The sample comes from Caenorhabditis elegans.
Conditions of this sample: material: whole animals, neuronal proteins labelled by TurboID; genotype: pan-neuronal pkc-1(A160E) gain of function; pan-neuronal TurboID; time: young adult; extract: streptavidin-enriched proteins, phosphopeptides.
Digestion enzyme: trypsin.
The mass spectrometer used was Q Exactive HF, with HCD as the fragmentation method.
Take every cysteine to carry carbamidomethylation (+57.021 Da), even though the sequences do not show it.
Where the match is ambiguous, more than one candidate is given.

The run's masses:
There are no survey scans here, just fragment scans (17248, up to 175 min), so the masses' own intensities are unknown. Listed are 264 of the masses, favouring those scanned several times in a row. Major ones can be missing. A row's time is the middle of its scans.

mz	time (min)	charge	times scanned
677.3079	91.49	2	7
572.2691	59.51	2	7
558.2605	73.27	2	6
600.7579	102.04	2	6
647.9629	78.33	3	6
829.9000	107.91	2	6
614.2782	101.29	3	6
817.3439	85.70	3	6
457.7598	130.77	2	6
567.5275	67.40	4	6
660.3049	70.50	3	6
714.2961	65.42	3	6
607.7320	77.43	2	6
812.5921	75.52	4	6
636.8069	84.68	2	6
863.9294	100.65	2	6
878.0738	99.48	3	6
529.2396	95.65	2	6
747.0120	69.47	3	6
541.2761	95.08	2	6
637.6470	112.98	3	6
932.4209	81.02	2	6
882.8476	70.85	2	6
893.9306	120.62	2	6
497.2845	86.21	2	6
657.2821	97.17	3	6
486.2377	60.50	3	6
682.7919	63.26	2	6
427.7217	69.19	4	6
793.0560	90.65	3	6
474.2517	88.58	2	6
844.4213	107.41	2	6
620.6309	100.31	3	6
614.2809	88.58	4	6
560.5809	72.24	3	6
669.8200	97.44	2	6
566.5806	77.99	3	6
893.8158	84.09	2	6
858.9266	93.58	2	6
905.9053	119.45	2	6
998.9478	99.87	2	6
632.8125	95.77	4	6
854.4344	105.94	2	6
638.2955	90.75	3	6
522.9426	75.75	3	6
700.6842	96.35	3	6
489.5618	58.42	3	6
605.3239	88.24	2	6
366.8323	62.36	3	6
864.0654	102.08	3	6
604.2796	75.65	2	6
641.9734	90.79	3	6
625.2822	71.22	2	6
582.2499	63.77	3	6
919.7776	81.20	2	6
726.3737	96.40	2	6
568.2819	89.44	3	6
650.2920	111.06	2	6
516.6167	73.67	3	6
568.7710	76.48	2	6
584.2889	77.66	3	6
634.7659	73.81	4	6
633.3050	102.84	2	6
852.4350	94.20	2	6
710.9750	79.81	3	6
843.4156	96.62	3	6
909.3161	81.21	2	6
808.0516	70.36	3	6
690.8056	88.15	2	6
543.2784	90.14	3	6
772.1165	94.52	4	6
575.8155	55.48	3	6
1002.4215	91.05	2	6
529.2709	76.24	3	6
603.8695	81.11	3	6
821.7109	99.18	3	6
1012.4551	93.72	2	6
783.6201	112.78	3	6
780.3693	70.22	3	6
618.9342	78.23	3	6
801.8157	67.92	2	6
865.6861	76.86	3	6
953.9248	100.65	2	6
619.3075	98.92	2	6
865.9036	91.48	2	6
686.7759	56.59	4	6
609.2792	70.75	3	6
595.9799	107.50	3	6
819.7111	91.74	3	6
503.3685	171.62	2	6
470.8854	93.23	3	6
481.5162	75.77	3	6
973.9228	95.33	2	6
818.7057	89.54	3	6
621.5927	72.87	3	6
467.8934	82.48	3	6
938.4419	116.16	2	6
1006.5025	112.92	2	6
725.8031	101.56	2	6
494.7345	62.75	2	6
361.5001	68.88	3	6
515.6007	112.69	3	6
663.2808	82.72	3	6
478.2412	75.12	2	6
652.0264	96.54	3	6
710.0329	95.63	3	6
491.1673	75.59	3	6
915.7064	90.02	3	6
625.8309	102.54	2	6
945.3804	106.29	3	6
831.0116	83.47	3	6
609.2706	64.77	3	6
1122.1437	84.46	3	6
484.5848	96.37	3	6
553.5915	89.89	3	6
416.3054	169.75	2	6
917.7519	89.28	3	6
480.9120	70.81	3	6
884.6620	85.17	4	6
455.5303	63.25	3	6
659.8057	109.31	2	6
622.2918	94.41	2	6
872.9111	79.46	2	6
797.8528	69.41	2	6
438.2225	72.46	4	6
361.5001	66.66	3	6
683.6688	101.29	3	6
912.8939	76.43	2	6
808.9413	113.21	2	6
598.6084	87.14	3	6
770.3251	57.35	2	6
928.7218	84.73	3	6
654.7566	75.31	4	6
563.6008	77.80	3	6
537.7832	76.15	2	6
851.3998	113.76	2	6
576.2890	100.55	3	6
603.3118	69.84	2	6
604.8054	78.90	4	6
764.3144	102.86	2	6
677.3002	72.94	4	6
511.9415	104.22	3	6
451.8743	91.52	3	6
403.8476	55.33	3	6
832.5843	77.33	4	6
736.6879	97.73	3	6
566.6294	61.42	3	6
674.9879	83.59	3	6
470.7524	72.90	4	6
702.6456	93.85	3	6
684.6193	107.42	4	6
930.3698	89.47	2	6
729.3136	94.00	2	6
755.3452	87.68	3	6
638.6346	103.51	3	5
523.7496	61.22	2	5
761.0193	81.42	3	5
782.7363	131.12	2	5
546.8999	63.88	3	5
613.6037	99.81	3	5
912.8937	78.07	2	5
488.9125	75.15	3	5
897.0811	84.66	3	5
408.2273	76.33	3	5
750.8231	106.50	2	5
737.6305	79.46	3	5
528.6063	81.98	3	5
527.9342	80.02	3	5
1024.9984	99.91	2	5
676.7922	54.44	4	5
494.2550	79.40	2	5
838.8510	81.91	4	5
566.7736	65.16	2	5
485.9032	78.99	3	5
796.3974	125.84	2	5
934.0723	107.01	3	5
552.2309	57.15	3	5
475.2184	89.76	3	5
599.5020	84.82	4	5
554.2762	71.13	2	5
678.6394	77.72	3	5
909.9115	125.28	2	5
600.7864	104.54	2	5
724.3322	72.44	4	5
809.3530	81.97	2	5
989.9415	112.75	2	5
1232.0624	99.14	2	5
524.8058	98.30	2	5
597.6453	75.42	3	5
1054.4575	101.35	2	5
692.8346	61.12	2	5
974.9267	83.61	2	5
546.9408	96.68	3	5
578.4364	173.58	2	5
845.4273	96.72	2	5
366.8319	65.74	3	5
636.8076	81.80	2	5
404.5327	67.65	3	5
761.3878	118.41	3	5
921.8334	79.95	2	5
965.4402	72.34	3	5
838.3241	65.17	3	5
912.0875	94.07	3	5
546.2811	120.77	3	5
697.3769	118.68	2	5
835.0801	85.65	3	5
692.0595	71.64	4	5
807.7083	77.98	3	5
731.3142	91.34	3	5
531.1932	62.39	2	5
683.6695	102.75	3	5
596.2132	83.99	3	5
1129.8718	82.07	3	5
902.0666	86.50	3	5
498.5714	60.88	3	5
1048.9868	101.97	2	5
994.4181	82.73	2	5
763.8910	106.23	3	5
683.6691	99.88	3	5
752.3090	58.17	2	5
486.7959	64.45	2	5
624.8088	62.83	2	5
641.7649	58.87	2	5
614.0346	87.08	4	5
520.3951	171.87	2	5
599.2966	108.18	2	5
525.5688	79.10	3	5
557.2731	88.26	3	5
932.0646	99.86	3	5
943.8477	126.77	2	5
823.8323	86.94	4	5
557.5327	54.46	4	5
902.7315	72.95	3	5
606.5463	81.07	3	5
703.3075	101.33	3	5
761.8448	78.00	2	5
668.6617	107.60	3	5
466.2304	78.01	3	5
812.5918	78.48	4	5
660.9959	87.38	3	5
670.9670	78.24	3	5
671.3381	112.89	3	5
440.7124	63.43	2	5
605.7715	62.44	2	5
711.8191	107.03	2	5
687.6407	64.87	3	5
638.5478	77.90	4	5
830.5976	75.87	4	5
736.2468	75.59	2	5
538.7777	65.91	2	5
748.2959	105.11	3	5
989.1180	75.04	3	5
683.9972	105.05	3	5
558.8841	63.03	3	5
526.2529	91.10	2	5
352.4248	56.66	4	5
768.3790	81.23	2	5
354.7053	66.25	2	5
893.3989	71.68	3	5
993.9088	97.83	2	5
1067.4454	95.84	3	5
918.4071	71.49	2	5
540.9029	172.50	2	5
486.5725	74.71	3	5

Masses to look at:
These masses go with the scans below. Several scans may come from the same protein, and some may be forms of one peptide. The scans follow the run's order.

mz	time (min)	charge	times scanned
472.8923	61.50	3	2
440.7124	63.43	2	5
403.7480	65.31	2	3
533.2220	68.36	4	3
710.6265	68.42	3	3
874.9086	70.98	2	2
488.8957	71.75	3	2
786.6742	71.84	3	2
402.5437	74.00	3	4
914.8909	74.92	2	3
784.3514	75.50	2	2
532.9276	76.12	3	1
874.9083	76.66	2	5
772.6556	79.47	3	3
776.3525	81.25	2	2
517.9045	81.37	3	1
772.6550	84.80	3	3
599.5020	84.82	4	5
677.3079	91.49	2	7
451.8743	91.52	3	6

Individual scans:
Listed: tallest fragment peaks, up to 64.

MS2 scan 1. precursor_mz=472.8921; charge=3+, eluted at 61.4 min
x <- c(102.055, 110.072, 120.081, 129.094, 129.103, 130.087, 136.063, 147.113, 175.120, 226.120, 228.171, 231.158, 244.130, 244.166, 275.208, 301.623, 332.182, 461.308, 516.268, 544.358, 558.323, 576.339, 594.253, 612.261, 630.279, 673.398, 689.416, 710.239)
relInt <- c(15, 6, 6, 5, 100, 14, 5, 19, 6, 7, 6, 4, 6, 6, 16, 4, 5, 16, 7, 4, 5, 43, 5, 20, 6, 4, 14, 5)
Identified fragments: 129.103 -> y1-18, 130.087 -> y1-17, 147.113 -> y1, 226.120 -> b2-18, 228.171 -> internal-VK, 231.158 -> y4^2, 244.130 -> b2, 275.208 -> y2, 461.308 -> y4, 558.323 -> y5-18, 576.339 -> y5, 630.279 -> b6-98, 689.416 -> y6, 710.239 -> b6-18
Candidates:
  DKTS(+79.97)DTLDSVKK: 0.60
  DKT(+79.97)SDTLDSVKK: 0.35
  DKTSDT(+79.97)LDSVKK: 0.05

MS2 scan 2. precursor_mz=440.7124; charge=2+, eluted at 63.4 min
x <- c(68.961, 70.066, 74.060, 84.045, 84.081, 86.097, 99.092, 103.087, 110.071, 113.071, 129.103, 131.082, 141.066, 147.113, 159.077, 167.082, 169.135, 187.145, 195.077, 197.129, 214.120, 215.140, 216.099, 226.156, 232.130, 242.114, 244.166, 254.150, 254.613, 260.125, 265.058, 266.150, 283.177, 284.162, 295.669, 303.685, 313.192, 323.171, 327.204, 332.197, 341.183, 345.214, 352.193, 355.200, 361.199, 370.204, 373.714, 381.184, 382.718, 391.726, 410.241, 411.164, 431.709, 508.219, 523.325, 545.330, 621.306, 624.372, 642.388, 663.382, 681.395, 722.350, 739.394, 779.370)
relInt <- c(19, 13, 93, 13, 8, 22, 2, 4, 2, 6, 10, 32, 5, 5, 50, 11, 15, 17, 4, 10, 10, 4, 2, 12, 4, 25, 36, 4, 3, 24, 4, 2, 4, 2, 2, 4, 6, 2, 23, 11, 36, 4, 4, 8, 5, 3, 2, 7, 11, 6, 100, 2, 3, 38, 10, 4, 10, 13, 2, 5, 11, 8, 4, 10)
Identified fragments: 70.066 -> P immonium, 74.060 -> a1, 84.081 -> K-17 immonium, 86.097 -> L/I immonium, 129.103 -> y1-18, 131.082 -> a2, 141.066 -> b2-18, 147.113 -> y1, 159.077 -> b2, 187.145 -> internal-TL-28, 197.129 -> internal-TL-18, 215.140 -> internal-TL, 226.156 -> y2-18, 232.130 -> a3, 242.114 -> b3-18, 244.166 -> y2, 254.613 -> y4^2, 260.125 -> b3, 265.058 -> internal-PS(+79.97), 313.192 -> y3-98, 355.200 -> b4-18, 381.184 -> y7-18^2, 391.726 -> parent-98^2, 410.241 -> y4-98, 411.164 -> y3, 431.709 -> parent-18^2, 508.219 -> y4, 523.325 -> y5-98, 621.306 -> y5, 624.372 -> y6-98, 681.395 -> y7-98, 722.350 -> y6, 779.370 -> y7
Candidates:
  TGTLPS(+79.97)PK: 0.99

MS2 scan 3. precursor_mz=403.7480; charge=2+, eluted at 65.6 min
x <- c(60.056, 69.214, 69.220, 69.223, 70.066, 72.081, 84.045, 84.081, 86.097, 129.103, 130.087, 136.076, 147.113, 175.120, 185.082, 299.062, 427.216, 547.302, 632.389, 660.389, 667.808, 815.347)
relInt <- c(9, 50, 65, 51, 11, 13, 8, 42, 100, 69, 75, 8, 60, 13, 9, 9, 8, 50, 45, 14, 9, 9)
Identified fragments: none made
Candidates: unassigned

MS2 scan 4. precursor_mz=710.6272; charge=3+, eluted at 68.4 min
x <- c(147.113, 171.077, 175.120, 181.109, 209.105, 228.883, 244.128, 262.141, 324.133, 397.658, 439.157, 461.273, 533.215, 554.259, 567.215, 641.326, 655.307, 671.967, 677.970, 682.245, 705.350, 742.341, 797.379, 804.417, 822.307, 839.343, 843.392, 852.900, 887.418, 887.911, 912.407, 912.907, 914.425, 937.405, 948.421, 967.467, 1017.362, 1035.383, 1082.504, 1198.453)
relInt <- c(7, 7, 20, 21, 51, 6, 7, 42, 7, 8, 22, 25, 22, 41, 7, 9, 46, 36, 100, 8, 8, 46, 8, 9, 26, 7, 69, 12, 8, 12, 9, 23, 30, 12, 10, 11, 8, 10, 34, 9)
Identified fragments: 147.113 -> y1, 181.109 -> a2, 209.105 -> b2, 244.128 -> y2-18, 262.141 -> y2, 324.133 -> b3, 439.157 -> b4, 461.273 -> y4, 533.215 -> b11-98^2, 567.215 -> b6, 641.326 -> y11^2, 677.970 -> parent-98^3, 682.245 -> b7, 705.350 -> y6, 797.379 -> y15-98^2, 804.417 -> y7, 822.307 -> b9-98, 912.407 -> y17-98^2, 967.467 -> y8, 1082.504 -> y9
Candidates:
  HADDGADS(+79.97)AKDYVEDAKDK: 0.99

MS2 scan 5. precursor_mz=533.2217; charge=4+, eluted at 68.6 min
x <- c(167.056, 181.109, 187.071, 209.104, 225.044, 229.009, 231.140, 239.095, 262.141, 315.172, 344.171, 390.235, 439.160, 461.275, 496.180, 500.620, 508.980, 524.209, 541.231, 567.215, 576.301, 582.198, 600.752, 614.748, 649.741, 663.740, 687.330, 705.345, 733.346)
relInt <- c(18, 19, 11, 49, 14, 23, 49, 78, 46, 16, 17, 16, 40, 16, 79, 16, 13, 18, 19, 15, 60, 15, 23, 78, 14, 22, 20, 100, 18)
The same neutral mass as scan 4, at another charge and at about the same time. Recurring here: scan 4's b2, b4, b6, y2, y4 and y6.
Identified fragments: 181.109 -> a2, 187.071 -> internal-AD, 209.104 -> b2, 231.140 -> y4^2, 262.141 -> y2, 344.171 -> y6-18^2, 390.235 -> y3, 439.160 -> b4, 461.275 -> y4, 496.180 -> b5, 567.215 -> b6, 576.301 -> y5, 582.198 -> b11^2, 614.748 -> b12-98^2, 663.740 -> b12^2, 687.330 -> y6-18, 705.345 -> y6, 733.346 -> y13-98^2
Candidates:
  HADDGADS(+79.97)AKDYVEDAKDK: 0.99

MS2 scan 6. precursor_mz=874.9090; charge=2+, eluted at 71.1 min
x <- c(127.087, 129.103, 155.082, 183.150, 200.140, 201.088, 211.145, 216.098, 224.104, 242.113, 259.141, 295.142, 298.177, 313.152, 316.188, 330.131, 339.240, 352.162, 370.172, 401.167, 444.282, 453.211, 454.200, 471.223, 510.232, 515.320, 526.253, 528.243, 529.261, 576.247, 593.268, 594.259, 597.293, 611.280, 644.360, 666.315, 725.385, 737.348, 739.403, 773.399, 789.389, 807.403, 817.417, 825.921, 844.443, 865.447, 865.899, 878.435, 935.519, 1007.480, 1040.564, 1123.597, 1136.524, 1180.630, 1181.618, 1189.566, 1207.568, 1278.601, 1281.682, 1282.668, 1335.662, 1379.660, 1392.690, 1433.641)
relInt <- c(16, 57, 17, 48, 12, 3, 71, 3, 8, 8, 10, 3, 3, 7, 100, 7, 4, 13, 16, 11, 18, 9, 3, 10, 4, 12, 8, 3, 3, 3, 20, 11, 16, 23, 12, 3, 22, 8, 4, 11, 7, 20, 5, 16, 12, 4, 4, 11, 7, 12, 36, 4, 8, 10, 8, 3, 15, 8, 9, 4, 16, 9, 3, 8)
Identified fragments: 127.087 -> a2, 155.082 -> b2, 183.150 -> internal-PI-28, 200.140 -> internal-AK, 201.088 -> internal-AE, 211.145 -> internal-PI, 216.098 -> internal-SQ, 224.104 -> b3-18, 242.113 -> b3, 295.142 -> internal-PSQ-18, 298.177 -> y3-18, 313.152 -> internal-PSQ, 316.188 -> y3, 330.131 -> internal-AEE, 339.240 -> internal-KPI, 352.162 -> b4-18, 370.172 -> b4, 401.167 -> internal-AEEA, 444.282 -> y4, 453.211 -> b5-18, 454.200 -> b5-17, 471.223 -> b5, 510.232 -> b6-18, 515.320 -> y5, 526.253 -> internal-PVAEE, 528.243 -> b6, 597.293 -> internal-PVAEEA, 644.360 -> y6, 773.399 -> y7, 807.403 -> b9-98, 825.921 -> parent-98^2, 844.443 -> y8, 865.899 -> parent-18^2, 878.435 -> b10-98, 1007.480 -> b11-98, 1040.564 -> y10, 1123.597 -> y11-98, 1136.524 -> b12-98, 1180.630 -> y12-98, 1207.568 -> b13-98, 1278.601 -> y12, 1281.682 -> y13-98, 1335.662 -> b14-98, 1379.660 -> y13, 1433.641 -> b14
Candidates:
  GPSQTGT(+79.97)PVAEEAKPIS: 0.99

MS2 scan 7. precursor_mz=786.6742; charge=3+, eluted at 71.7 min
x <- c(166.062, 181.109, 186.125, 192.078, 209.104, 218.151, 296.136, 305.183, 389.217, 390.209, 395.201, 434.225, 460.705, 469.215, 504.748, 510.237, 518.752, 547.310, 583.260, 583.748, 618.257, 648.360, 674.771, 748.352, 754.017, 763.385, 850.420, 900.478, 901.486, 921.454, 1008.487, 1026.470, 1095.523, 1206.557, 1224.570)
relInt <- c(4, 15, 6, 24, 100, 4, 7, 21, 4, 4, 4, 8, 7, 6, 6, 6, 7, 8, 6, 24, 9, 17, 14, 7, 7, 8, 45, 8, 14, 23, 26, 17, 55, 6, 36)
Identified fragments: 181.109 -> a2, 209.104 -> b2, 218.151 -> y2, 296.136 -> b3, 305.183 -> y3, 434.225 -> y4, 469.215 -> b9-98^2, 504.748 -> y10^2, 518.752 -> b10-98^2, 547.310 -> y5, 583.260 -> b11-98^2, 648.360 -> y6, 754.017 -> parent-98^3, 763.385 -> y7, 850.420 -> y8, 921.454 -> y9, 1008.487 -> y10, 1026.470 -> y20-98^2, 1095.523 -> y11, 1206.557 -> y12-18, 1224.570 -> y12
Candidates:
  AHSTNS(+79.97)KDNVESSASDTLESAK: 0.55
  AHST(+79.97)NSKDNVESSASDTLESAK: 0.35
  AHS(+79.97)TNSKDNVESSASDTLESAK: 0.05

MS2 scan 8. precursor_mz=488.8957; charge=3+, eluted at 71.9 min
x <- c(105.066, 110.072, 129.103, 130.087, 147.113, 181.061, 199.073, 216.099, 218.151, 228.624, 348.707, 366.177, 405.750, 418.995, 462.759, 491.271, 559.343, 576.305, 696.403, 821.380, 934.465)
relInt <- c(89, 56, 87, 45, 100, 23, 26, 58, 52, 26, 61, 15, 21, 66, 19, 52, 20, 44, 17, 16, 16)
Identified fragments: 110.072 -> H immonium, 129.103 -> y1-18, 130.087 -> y1-17, 147.113 -> y1, 199.073 -> b2-17, 216.099 -> b2, 218.151 -> y2, 348.707 -> y6^2, 366.177 -> internal-DIH, 462.759 -> y8^2, 491.271 -> y9^2, 559.343 -> y5, 576.305 -> y11-98^2, 696.403 -> y6
Candidates:
  SQS(+79.97)TGDIHEVIAK: 0.85
  SQST(+79.97)GDIHEVIAK: 0.15

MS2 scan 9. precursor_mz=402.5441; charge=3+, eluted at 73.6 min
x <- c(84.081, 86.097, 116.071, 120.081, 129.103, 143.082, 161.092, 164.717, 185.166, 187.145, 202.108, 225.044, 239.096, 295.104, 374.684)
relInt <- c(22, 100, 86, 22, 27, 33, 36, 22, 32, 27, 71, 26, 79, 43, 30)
Identified fragments: none made
Candidates: unknown

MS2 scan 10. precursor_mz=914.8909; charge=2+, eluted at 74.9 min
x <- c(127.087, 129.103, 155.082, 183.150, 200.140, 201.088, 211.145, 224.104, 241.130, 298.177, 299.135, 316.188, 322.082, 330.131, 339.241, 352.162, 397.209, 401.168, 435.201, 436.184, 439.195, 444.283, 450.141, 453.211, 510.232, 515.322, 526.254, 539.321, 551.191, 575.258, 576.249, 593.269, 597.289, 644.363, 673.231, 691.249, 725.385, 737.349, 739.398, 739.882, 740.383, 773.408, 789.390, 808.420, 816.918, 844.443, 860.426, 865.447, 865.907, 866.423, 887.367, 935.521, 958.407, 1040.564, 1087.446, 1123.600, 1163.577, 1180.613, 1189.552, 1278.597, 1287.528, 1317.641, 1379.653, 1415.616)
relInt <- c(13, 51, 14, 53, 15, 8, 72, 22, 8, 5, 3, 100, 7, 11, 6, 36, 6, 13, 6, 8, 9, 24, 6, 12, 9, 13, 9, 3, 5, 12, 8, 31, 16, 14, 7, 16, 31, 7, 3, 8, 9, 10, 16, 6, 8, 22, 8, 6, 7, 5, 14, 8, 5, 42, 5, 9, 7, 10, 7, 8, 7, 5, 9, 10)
Relative to scan 6, this peptide measures about 79.96 Da heavier. Recurring here: that scan's y4, y5, y6, y7, y8, y10, y12 and y13. Shifted by that mass: that scan's b3 to 322.082, b4 to 450.141, b5 to 551.191.
Identified fragments: 127.087 -> a2, 155.082 -> b2, 183.150 -> internal-PI-28, 200.140 -> internal-AK, 201.088 -> internal-AE, 211.145 -> internal-PI, 224.104 -> b3-98, 298.177 -> y3-18, 316.188 -> y3, 322.082 -> b3, 330.131 -> internal-AEE, 339.241 -> internal-KPI, 352.162 -> b4-98, 397.209 -> internal-PVAE, 401.168 -> internal-AEEA, 444.283 -> y4, 450.141 -> b4, 453.211 -> b5-98, 510.232 -> b6-98, 515.322 -> y5, 526.254 -> internal-PVAEE, 551.191 -> b5, 597.289 -> internal-PVAEEA, 644.363 -> y6, 691.249 -> b7-98, 773.408 -> y7, 844.443 -> y8, 865.907 -> parent-98^2, 887.367 -> b9-98, 958.407 -> b10-98, 1040.564 -> y10, 1087.446 -> b11-98, 1123.600 -> y11-98, 1180.613 -> y12-98, 1278.597 -> y12, 1287.528 -> b13-98, 1379.653 -> y13, 1415.616 -> b14-98
Candidates:
  GPS(+79.97)QTGT(+79.97)PVAEEAKPIS: 0.99

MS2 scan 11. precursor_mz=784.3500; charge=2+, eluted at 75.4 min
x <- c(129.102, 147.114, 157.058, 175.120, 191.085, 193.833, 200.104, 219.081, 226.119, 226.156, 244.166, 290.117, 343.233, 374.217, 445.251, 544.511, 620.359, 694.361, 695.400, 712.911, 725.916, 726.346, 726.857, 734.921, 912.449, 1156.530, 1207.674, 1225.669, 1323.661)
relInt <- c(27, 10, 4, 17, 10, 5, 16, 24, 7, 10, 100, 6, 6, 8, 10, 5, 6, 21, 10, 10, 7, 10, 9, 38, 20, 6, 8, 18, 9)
Identified fragments: 175.120 -> y1, 191.085 -> a2, 219.081 -> b2, 226.119 -> b3-64, 290.117 -> b3, 374.217 -> y4, 445.251 -> y5, 695.400 -> y7
Candidates:
  M(+15.99)AASTS(+79.97)IDHLAGAAR: 0.50
  M(+15.99)AAS(+79.97)TSIDHLAGAAR: 0.25
  M(+15.99)AAST(+79.97)SIDHLAGAAR: 0.20

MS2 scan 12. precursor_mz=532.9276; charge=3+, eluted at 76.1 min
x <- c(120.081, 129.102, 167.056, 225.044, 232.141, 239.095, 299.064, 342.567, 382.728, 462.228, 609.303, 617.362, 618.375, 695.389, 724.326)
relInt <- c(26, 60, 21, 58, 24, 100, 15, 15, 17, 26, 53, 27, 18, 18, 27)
Identified fragments: 120.081 -> F immonium, 129.102 -> b2^2, 232.141 -> y2, 462.228 -> y4, 609.303 -> y5, 724.326 -> y6
Candidates:
  KKEEGVAMDFTEGR: 0.90

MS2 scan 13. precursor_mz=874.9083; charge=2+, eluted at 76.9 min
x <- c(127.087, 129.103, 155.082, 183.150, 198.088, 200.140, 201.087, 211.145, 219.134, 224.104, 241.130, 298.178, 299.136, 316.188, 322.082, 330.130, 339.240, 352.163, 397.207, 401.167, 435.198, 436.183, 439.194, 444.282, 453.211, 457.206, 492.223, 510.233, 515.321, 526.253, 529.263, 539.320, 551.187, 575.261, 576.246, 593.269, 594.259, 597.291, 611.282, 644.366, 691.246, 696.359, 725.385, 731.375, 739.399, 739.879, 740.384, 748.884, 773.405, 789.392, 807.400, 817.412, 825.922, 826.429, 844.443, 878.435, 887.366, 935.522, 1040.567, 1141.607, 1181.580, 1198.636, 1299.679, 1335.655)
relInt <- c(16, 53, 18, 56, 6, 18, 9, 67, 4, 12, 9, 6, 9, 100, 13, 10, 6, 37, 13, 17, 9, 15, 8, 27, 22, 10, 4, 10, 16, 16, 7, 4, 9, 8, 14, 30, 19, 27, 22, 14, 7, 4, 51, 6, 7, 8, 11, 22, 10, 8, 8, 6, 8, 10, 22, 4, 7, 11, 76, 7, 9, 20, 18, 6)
Same precursor as scan 6, but 6 min later. A modification may sit on another residue here, which would move the fragments between the two sites. The peaks in common include that scan's b2, y3, y4, y5, y6, y7, y8 and y10.
Identified fragments: 127.087 -> a2, 155.082 -> b2, 183.150 -> internal-PI-28, 200.140 -> internal-AK, 201.087 -> internal-AE, 211.145 -> internal-PI, 219.134 -> y2, 224.104 -> b3-98, 298.178 -> y3-18, 316.188 -> y3, 322.082 -> b3, 330.130 -> internal-AEE, 339.240 -> internal-KPI, 352.163 -> b4-98, 397.207 -> internal-PVAE, 401.167 -> internal-AEEA, 444.282 -> y4, 453.211 -> b5-98, 510.233 -> b6-98, 515.321 -> y5, 526.253 -> internal-PVAEE, 551.187 -> b5, 597.291 -> internal-PVAEEA, 611.282 -> b7-98, 644.366 -> y6, 691.246 -> b7-18, 748.884 -> y15-98^2, 773.405 -> y7, 807.400 -> b9-98, 825.922 -> parent-98^2, 826.429 -> y8-18, 844.443 -> y8, 878.435 -> b10-98, 887.366 -> b9-18, 1040.567 -> y10, 1141.607 -> y11, 1198.636 -> y12, 1299.679 -> y13, 1335.655 -> b14-98
Candidates:
  GPS(+79.97)QTGTPVAEEAKPIS: 0.99

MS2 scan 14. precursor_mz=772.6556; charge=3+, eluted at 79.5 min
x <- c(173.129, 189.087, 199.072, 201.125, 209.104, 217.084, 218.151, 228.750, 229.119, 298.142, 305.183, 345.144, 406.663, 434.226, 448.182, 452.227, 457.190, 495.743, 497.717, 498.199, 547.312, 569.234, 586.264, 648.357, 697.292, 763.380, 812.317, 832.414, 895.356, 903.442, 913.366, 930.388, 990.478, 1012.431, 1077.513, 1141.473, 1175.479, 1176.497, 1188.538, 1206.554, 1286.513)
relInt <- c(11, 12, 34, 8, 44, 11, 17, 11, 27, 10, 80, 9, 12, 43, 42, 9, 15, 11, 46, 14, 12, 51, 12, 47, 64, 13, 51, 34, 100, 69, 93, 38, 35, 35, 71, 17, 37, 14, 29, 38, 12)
Identified fragments: 189.087 -> internal-DT-28, 199.072 -> internal-DT-18, 201.125 -> y2-17, 209.104 -> b2, 217.084 -> internal-DT, 218.151 -> y2, 229.119 -> internal-VE, 305.183 -> y3, 345.144 -> internal-QDT, 406.663 -> b8^2, 434.226 -> y4, 448.182 -> b9-18^2, 452.227 -> y9-98^2, 457.190 -> b9^2, 495.743 -> y10-98^2, 497.717 -> b10-18^2, 498.199 -> b5, 547.312 -> y5, 569.234 -> b6, 648.357 -> y6, 697.292 -> b7, 763.380 -> y7, 812.317 -> b8, 832.414 -> y8-98, 895.356 -> b9-18, 903.442 -> y9-98, 913.366 -> b9, 930.388 -> y8, 990.478 -> y10-98, 1012.431 -> b10, 1077.513 -> y11-98, 1141.473 -> b11, 1175.479 -> y11, 1206.554 -> y12-98, 1286.513 -> y12-18
Candidates:
  AHSSDAQDTVESSAS(+79.97)DTLESAK: 0.98

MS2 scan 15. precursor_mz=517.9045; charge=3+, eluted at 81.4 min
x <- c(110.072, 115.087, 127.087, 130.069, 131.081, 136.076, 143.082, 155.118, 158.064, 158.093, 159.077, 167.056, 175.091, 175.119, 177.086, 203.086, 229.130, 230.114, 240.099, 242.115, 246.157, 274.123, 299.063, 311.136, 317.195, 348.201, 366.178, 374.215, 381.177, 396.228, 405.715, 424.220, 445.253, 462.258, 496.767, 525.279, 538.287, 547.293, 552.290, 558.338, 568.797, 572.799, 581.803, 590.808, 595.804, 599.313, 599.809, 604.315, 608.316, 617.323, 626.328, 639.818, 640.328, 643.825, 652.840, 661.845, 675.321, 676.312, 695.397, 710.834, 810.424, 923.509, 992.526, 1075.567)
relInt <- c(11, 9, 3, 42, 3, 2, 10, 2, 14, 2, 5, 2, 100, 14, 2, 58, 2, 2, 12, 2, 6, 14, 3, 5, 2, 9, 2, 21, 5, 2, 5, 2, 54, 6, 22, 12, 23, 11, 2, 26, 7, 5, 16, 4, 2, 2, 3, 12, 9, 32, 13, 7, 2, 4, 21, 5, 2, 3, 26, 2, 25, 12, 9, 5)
Identified fragments: 110.072 -> H immonium, 115.087 -> internal-AA-28, 131.081 -> internal-AS-28, 143.082 -> internal-AA, 158.093 -> y1-17, 159.077 -> internal-AS, 175.091 -> a2, 175.119 -> y1, 203.086 -> b2, 229.130 -> y2-17, 230.114 -> internal-AAS, 246.157 -> y2, 274.123 -> b3, 317.195 -> y3, 348.201 -> y7^2, 366.178 -> internal-IDH, 374.215 -> y4, 405.715 -> y8^2, 445.253 -> y5, 462.258 -> y9^2, 496.767 -> y10-98^2, 547.293 -> y11-98^2, 558.338 -> y6, 590.808 -> y12-98^2, 626.328 -> y13-98^2, 661.845 -> y14-98^2, 675.321 -> y13^2, 695.397 -> y7, 710.834 -> y14^2, 810.424 -> y8, 923.509 -> y9, 992.526 -> y10-98
Candidates:
  MAASTS(+79.97)IDHLAGAAR: 0.95

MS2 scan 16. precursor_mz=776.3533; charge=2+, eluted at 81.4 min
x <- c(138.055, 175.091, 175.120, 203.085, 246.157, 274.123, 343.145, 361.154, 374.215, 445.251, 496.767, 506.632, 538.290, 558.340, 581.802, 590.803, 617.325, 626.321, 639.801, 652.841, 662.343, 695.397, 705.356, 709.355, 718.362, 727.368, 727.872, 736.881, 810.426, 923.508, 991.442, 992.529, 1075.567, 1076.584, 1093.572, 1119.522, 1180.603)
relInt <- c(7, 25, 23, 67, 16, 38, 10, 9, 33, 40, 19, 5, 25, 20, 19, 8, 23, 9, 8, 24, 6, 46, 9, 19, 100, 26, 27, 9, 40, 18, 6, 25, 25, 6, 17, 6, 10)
Same neutral mass as scan 15, in a different charge state and at about the same time. Shared peaks include scan 15's y1, y2, y4, y5, y6, y7, y8 and y9.
Identified fragments: 175.091 -> a2, 175.120 -> y1, 203.085 -> b2, 246.157 -> y2, 274.123 -> b3, 343.145 -> b4-18, 361.154 -> b4, 374.215 -> y4, 445.251 -> y5, 496.767 -> y10-98^2, 558.340 -> y6, 590.803 -> y12-98^2, 639.801 -> y12^2, 695.397 -> y7, 727.368 -> parent-98^2, 727.872 -> parent-98^2+i, 810.426 -> y8, 923.508 -> y9, 992.529 -> y10-98, 1093.572 -> y11-98, 1180.603 -> y12-98
Candidates:
  MAASTS(+79.97)IDHLAGAAR: 0.98

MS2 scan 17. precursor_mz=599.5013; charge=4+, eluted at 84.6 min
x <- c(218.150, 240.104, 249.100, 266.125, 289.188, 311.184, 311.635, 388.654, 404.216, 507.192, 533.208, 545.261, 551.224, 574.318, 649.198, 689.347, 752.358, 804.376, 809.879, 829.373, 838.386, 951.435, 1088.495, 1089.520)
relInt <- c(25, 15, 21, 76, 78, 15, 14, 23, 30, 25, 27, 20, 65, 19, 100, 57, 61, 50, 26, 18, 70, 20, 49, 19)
Identified fragments: 218.150 -> y2, 249.100 -> b2-17, 266.125 -> b2, 289.188 -> y3, 311.635 -> b6-98^2, 404.216 -> y4, 551.224 -> b5-98, 574.318 -> y6, 649.198 -> b5, 689.347 -> y7, 752.358 -> y14^2, 804.376 -> y8, 809.879 -> y15^2, 829.373 -> y16-18^2, 838.386 -> y16^2, 951.435 -> y9, 1088.495 -> y10
Candidates:
  HQT(+79.97)SDAGDSAEKHFDDAVDAAK: 0.60
  HQTS(+79.97)DAGDSAEKHFDDAVDAAK: 0.40

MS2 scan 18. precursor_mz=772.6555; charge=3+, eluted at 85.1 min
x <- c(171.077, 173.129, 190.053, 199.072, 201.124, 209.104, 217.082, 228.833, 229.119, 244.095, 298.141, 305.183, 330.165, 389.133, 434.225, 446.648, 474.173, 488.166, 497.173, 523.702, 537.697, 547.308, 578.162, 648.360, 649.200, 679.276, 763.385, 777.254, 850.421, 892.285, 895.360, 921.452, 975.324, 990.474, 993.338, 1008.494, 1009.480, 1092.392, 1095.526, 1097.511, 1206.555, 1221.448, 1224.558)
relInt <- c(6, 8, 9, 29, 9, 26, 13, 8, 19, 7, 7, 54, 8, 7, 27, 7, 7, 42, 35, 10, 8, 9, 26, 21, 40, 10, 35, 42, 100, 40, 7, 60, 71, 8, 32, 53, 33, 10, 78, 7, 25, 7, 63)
The same precursor as scan 14, but 6 min later. A modification may sit on another residue here, which would move the fragments between the two sites. Shared peaks include scan 14's b2, y3, y4, y5, y6 and y7.
Identified fragments: 199.072 -> internal-DT-18, 201.124 -> y2-17, 209.104 -> b2, 217.082 -> internal-DT, 229.119 -> internal-VE, 244.095 -> internal-QD, 305.183 -> y3, 330.165 -> internal-TVE, 389.133 -> b7^2, 434.225 -> y4, 446.648 -> b8^2, 488.166 -> b9-18^2, 497.173 -> b9^2, 537.697 -> b10-18^2, 547.308 -> y5, 578.162 -> b5, 648.360 -> y6, 649.200 -> b6, 679.276 -> b7-98, 763.385 -> y7, 777.254 -> b7, 850.421 -> y8, 892.285 -> b8, 895.360 -> b9-98, 921.452 -> y9, 975.324 -> b9-18, 990.474 -> y10-18, 993.338 -> b9, 1008.494 -> y10, 1092.392 -> b10, 1095.526 -> y11, 1206.555 -> y12-18, 1221.448 -> b11, 1224.558 -> y12
Candidates:
  AHS(+79.97)SDAQDTVESSASDTLESAK: 0.65
  AHSS(+79.97)DAQDTVESSASDTLESAK: 0.30

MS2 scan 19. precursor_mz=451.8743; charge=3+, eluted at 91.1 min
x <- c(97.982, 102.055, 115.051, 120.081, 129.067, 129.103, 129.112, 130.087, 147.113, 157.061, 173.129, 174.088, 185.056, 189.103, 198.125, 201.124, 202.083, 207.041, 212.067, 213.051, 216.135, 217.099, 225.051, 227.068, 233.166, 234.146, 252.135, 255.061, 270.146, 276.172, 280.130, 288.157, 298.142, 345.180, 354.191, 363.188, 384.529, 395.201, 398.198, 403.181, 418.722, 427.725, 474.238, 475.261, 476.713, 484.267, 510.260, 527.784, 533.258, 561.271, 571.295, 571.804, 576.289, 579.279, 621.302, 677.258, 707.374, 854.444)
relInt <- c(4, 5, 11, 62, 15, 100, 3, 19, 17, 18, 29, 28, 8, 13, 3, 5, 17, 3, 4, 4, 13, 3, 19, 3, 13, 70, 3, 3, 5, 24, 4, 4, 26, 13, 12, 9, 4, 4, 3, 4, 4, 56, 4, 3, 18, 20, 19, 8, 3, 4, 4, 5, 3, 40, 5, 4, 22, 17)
Identified fragments: 102.055 -> E immonium, 120.081 -> F immonium, 129.103 -> y1-18, 130.087 -> y1-17, 147.113 -> y1, 173.129 -> internal-SL-28, 174.088 -> a2, 185.056 -> b2-17, 201.124 -> internal-SL, 202.083 -> b2, 216.135 -> y2-18, 234.146 -> y2, 270.146 -> internal-SSL-18, 276.172 -> internal-FK, 288.157 -> internal-SSL, 345.180 -> y3-18, 354.191 -> y6-98^2, 363.188 -> y3, 403.181 -> y6^2, 427.725 -> y7-98^2, 476.713 -> y7^2, 484.267 -> y8-98^2, 510.260 -> y4, 527.784 -> y9-98^2, 533.258 -> y8^2, 571.295 -> y10-98^2, 579.279 -> y5-98, 677.258 -> y5, 707.374 -> y6-98, 854.444 -> y7-98
Candidates:
  NSSLFKS(+79.97)FESK: 0.99

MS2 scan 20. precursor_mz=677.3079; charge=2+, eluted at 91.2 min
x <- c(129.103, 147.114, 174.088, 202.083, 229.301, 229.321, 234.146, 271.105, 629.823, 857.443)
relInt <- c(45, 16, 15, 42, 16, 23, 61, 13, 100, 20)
Identified fragments: 129.103 -> y1-18, 147.114 -> y1, 174.088 -> a2, 202.083 -> b2, 234.146 -> y2, 271.105 -> b3-98
Candidates:
  NSS(+79.97)LFKSFESK: 0.50
  NSSLFKS(+79.97)FESK: 0.35
  other: 0.15

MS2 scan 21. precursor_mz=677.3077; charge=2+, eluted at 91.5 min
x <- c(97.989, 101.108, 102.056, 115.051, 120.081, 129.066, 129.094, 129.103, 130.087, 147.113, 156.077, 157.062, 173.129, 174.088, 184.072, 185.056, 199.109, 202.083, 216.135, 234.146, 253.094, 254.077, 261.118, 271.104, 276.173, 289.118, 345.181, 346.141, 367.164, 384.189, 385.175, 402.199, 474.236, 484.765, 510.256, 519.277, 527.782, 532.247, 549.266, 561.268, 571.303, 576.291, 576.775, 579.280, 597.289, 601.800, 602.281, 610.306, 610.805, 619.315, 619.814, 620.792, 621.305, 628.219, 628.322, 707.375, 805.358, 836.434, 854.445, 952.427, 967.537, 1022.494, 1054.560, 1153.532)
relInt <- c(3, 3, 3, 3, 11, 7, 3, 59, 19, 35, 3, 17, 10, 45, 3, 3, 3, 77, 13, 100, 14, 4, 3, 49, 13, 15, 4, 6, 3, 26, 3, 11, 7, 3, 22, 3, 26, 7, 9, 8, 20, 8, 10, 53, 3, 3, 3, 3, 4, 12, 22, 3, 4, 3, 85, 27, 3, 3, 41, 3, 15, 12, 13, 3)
The same neutral mass as scan 19, at another charge and at about the same time. Shared peaks include that scan's b2, y1, y2 and y4.
Identified fragments: 101.108 -> K immonium, 102.056 -> E immonium, 120.081 -> F immonium, 129.103 -> y1-18, 130.087 -> y1-17, 147.113 -> y1, 174.088 -> a2, 184.072 -> b2-18, 185.056 -> b2-17, 202.083 -> b2, 216.135 -> y2-18, 234.146 -> y2, 261.118 -> a3, 271.104 -> b3-18, 276.173 -> internal-FK, 289.118 -> b3, 345.181 -> y3-18, 384.189 -> b4-18, 385.175 -> b4-17, 402.199 -> b4, 510.256 -> y4, 527.782 -> y9-98^2, 532.247 -> b5-17, 549.266 -> b5, 571.303 -> y10-98^2, 576.775 -> y9^2, 579.280 -> y5-98, 628.322 -> parent-98^2, 707.375 -> y6-98, 805.358 -> y6, 854.445 -> y7-98, 952.427 -> y7, 967.537 -> y8-98, 1022.494 -> b9-98, 1054.560 -> y9-98
Candidates:
  NSSLFKS(+79.97)FESK: 0.99

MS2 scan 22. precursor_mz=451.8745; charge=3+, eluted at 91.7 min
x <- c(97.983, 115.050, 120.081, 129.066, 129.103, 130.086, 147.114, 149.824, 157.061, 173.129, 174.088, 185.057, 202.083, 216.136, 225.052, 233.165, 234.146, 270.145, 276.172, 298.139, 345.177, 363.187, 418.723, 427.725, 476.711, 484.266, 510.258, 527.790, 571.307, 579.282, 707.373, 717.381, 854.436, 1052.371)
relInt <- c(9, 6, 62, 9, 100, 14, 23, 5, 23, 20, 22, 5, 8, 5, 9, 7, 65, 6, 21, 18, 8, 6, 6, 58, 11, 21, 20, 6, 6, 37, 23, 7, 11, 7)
Same precursor as scan 19. Shared peaks include that scan's b2, y1, y2, y3, y4 and y7^2.
Identified fragments: 120.081 -> F immonium, 129.103 -> y1-18, 130.086 -> y1-17, 147.114 -> y1, 174.088 -> a2, 185.057 -> b2-17, 202.083 -> b2, 216.136 -> y2-18, 234.146 -> y2, 276.172 -> internal-FK, 345.177 -> y3-18, 363.187 -> y3, 427.725 -> y7-98^2, 476.711 -> y7^2, 484.266 -> y8-98^2, 510.258 -> y4, 527.790 -> y9-98^2, 571.307 -> y10-98^2, 579.282 -> y5-98, 707.373 -> y6-98, 854.436 -> y7-98
Candidates:
  NSSLFKS(+79.97)FESK: 0.99

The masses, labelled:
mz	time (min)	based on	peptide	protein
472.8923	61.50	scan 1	DKTS(+79.97)DTLDSVKK (site uncertain)	lea-1
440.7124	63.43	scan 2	TGTLPS(+79.97)PK	lea-1
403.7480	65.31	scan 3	unassigned	-
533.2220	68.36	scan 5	HADDGADS(+79.97)AKDYVEDAKDK	lea-1
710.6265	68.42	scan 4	HADDGADS(+79.97)AKDYVEDAKDK	lea-1
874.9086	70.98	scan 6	GPSQTGT(+79.97)PVAEEAKPIS	F13E6.1
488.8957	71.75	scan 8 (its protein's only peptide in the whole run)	SQS(+79.97)TGDIHEVIAK (site uncertain)	rict-1 (rests on one peptide)
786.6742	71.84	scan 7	AHSTNS(+79.97)KDNVESSASDTLESAK (site uncertain)	a variant or close relative of lea-1
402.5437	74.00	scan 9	unassigned	-
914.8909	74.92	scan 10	GPS(+79.97)QTGT(+79.97)PVAEEAKPIS	F13E6.1
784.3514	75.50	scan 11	M(+15.99)AASTS(+79.97)IDHLAGAAR (site uncertain)	F13E6.1
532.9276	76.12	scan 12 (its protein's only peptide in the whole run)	KKEEGVAMDFTEGR	cpx-1 (rests on one peptide)
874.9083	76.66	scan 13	GPS(+79.97)QTGTPVAEEAKPIS	F13E6.1
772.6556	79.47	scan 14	AHSSDAQDTVESSAS(+79.97)DTLESAK	lea-1
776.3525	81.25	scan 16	MAASTS(+79.97)IDHLAGAAR	F13E6.1
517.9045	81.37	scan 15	MAASTS(+79.97)IDHLAGAAR	F13E6.1
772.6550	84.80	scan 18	AHS(+79.97)SDAQDTVESSASDTLESAK (site uncertain)	lea-1
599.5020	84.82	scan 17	HQT(+79.97)SDAGDSAEKHFDDAVDAAK (site uncertain)	lea-1
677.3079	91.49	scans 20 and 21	NSSLFKS(+79.97)FESK	F13E6.1
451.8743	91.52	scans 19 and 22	NSSLFKS(+79.97)FESK	F13E6.1

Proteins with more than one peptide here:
- Scans 1, 2, 4, 5, 7, 14, 17 and 18: 6 peptides of Plant Late Embryo Abundant (LEA) related (lea-1, H2FLL1) or of its close relatives.
- Scans 6, 10, 11, 13, 15, 16, 19, 20, 21 and 22: 3 peptides of Uncharacterized protein F13E6.1 (F13E6.1, P55326). These scans cover residues 144-154 and 164-195 of its 195 residues.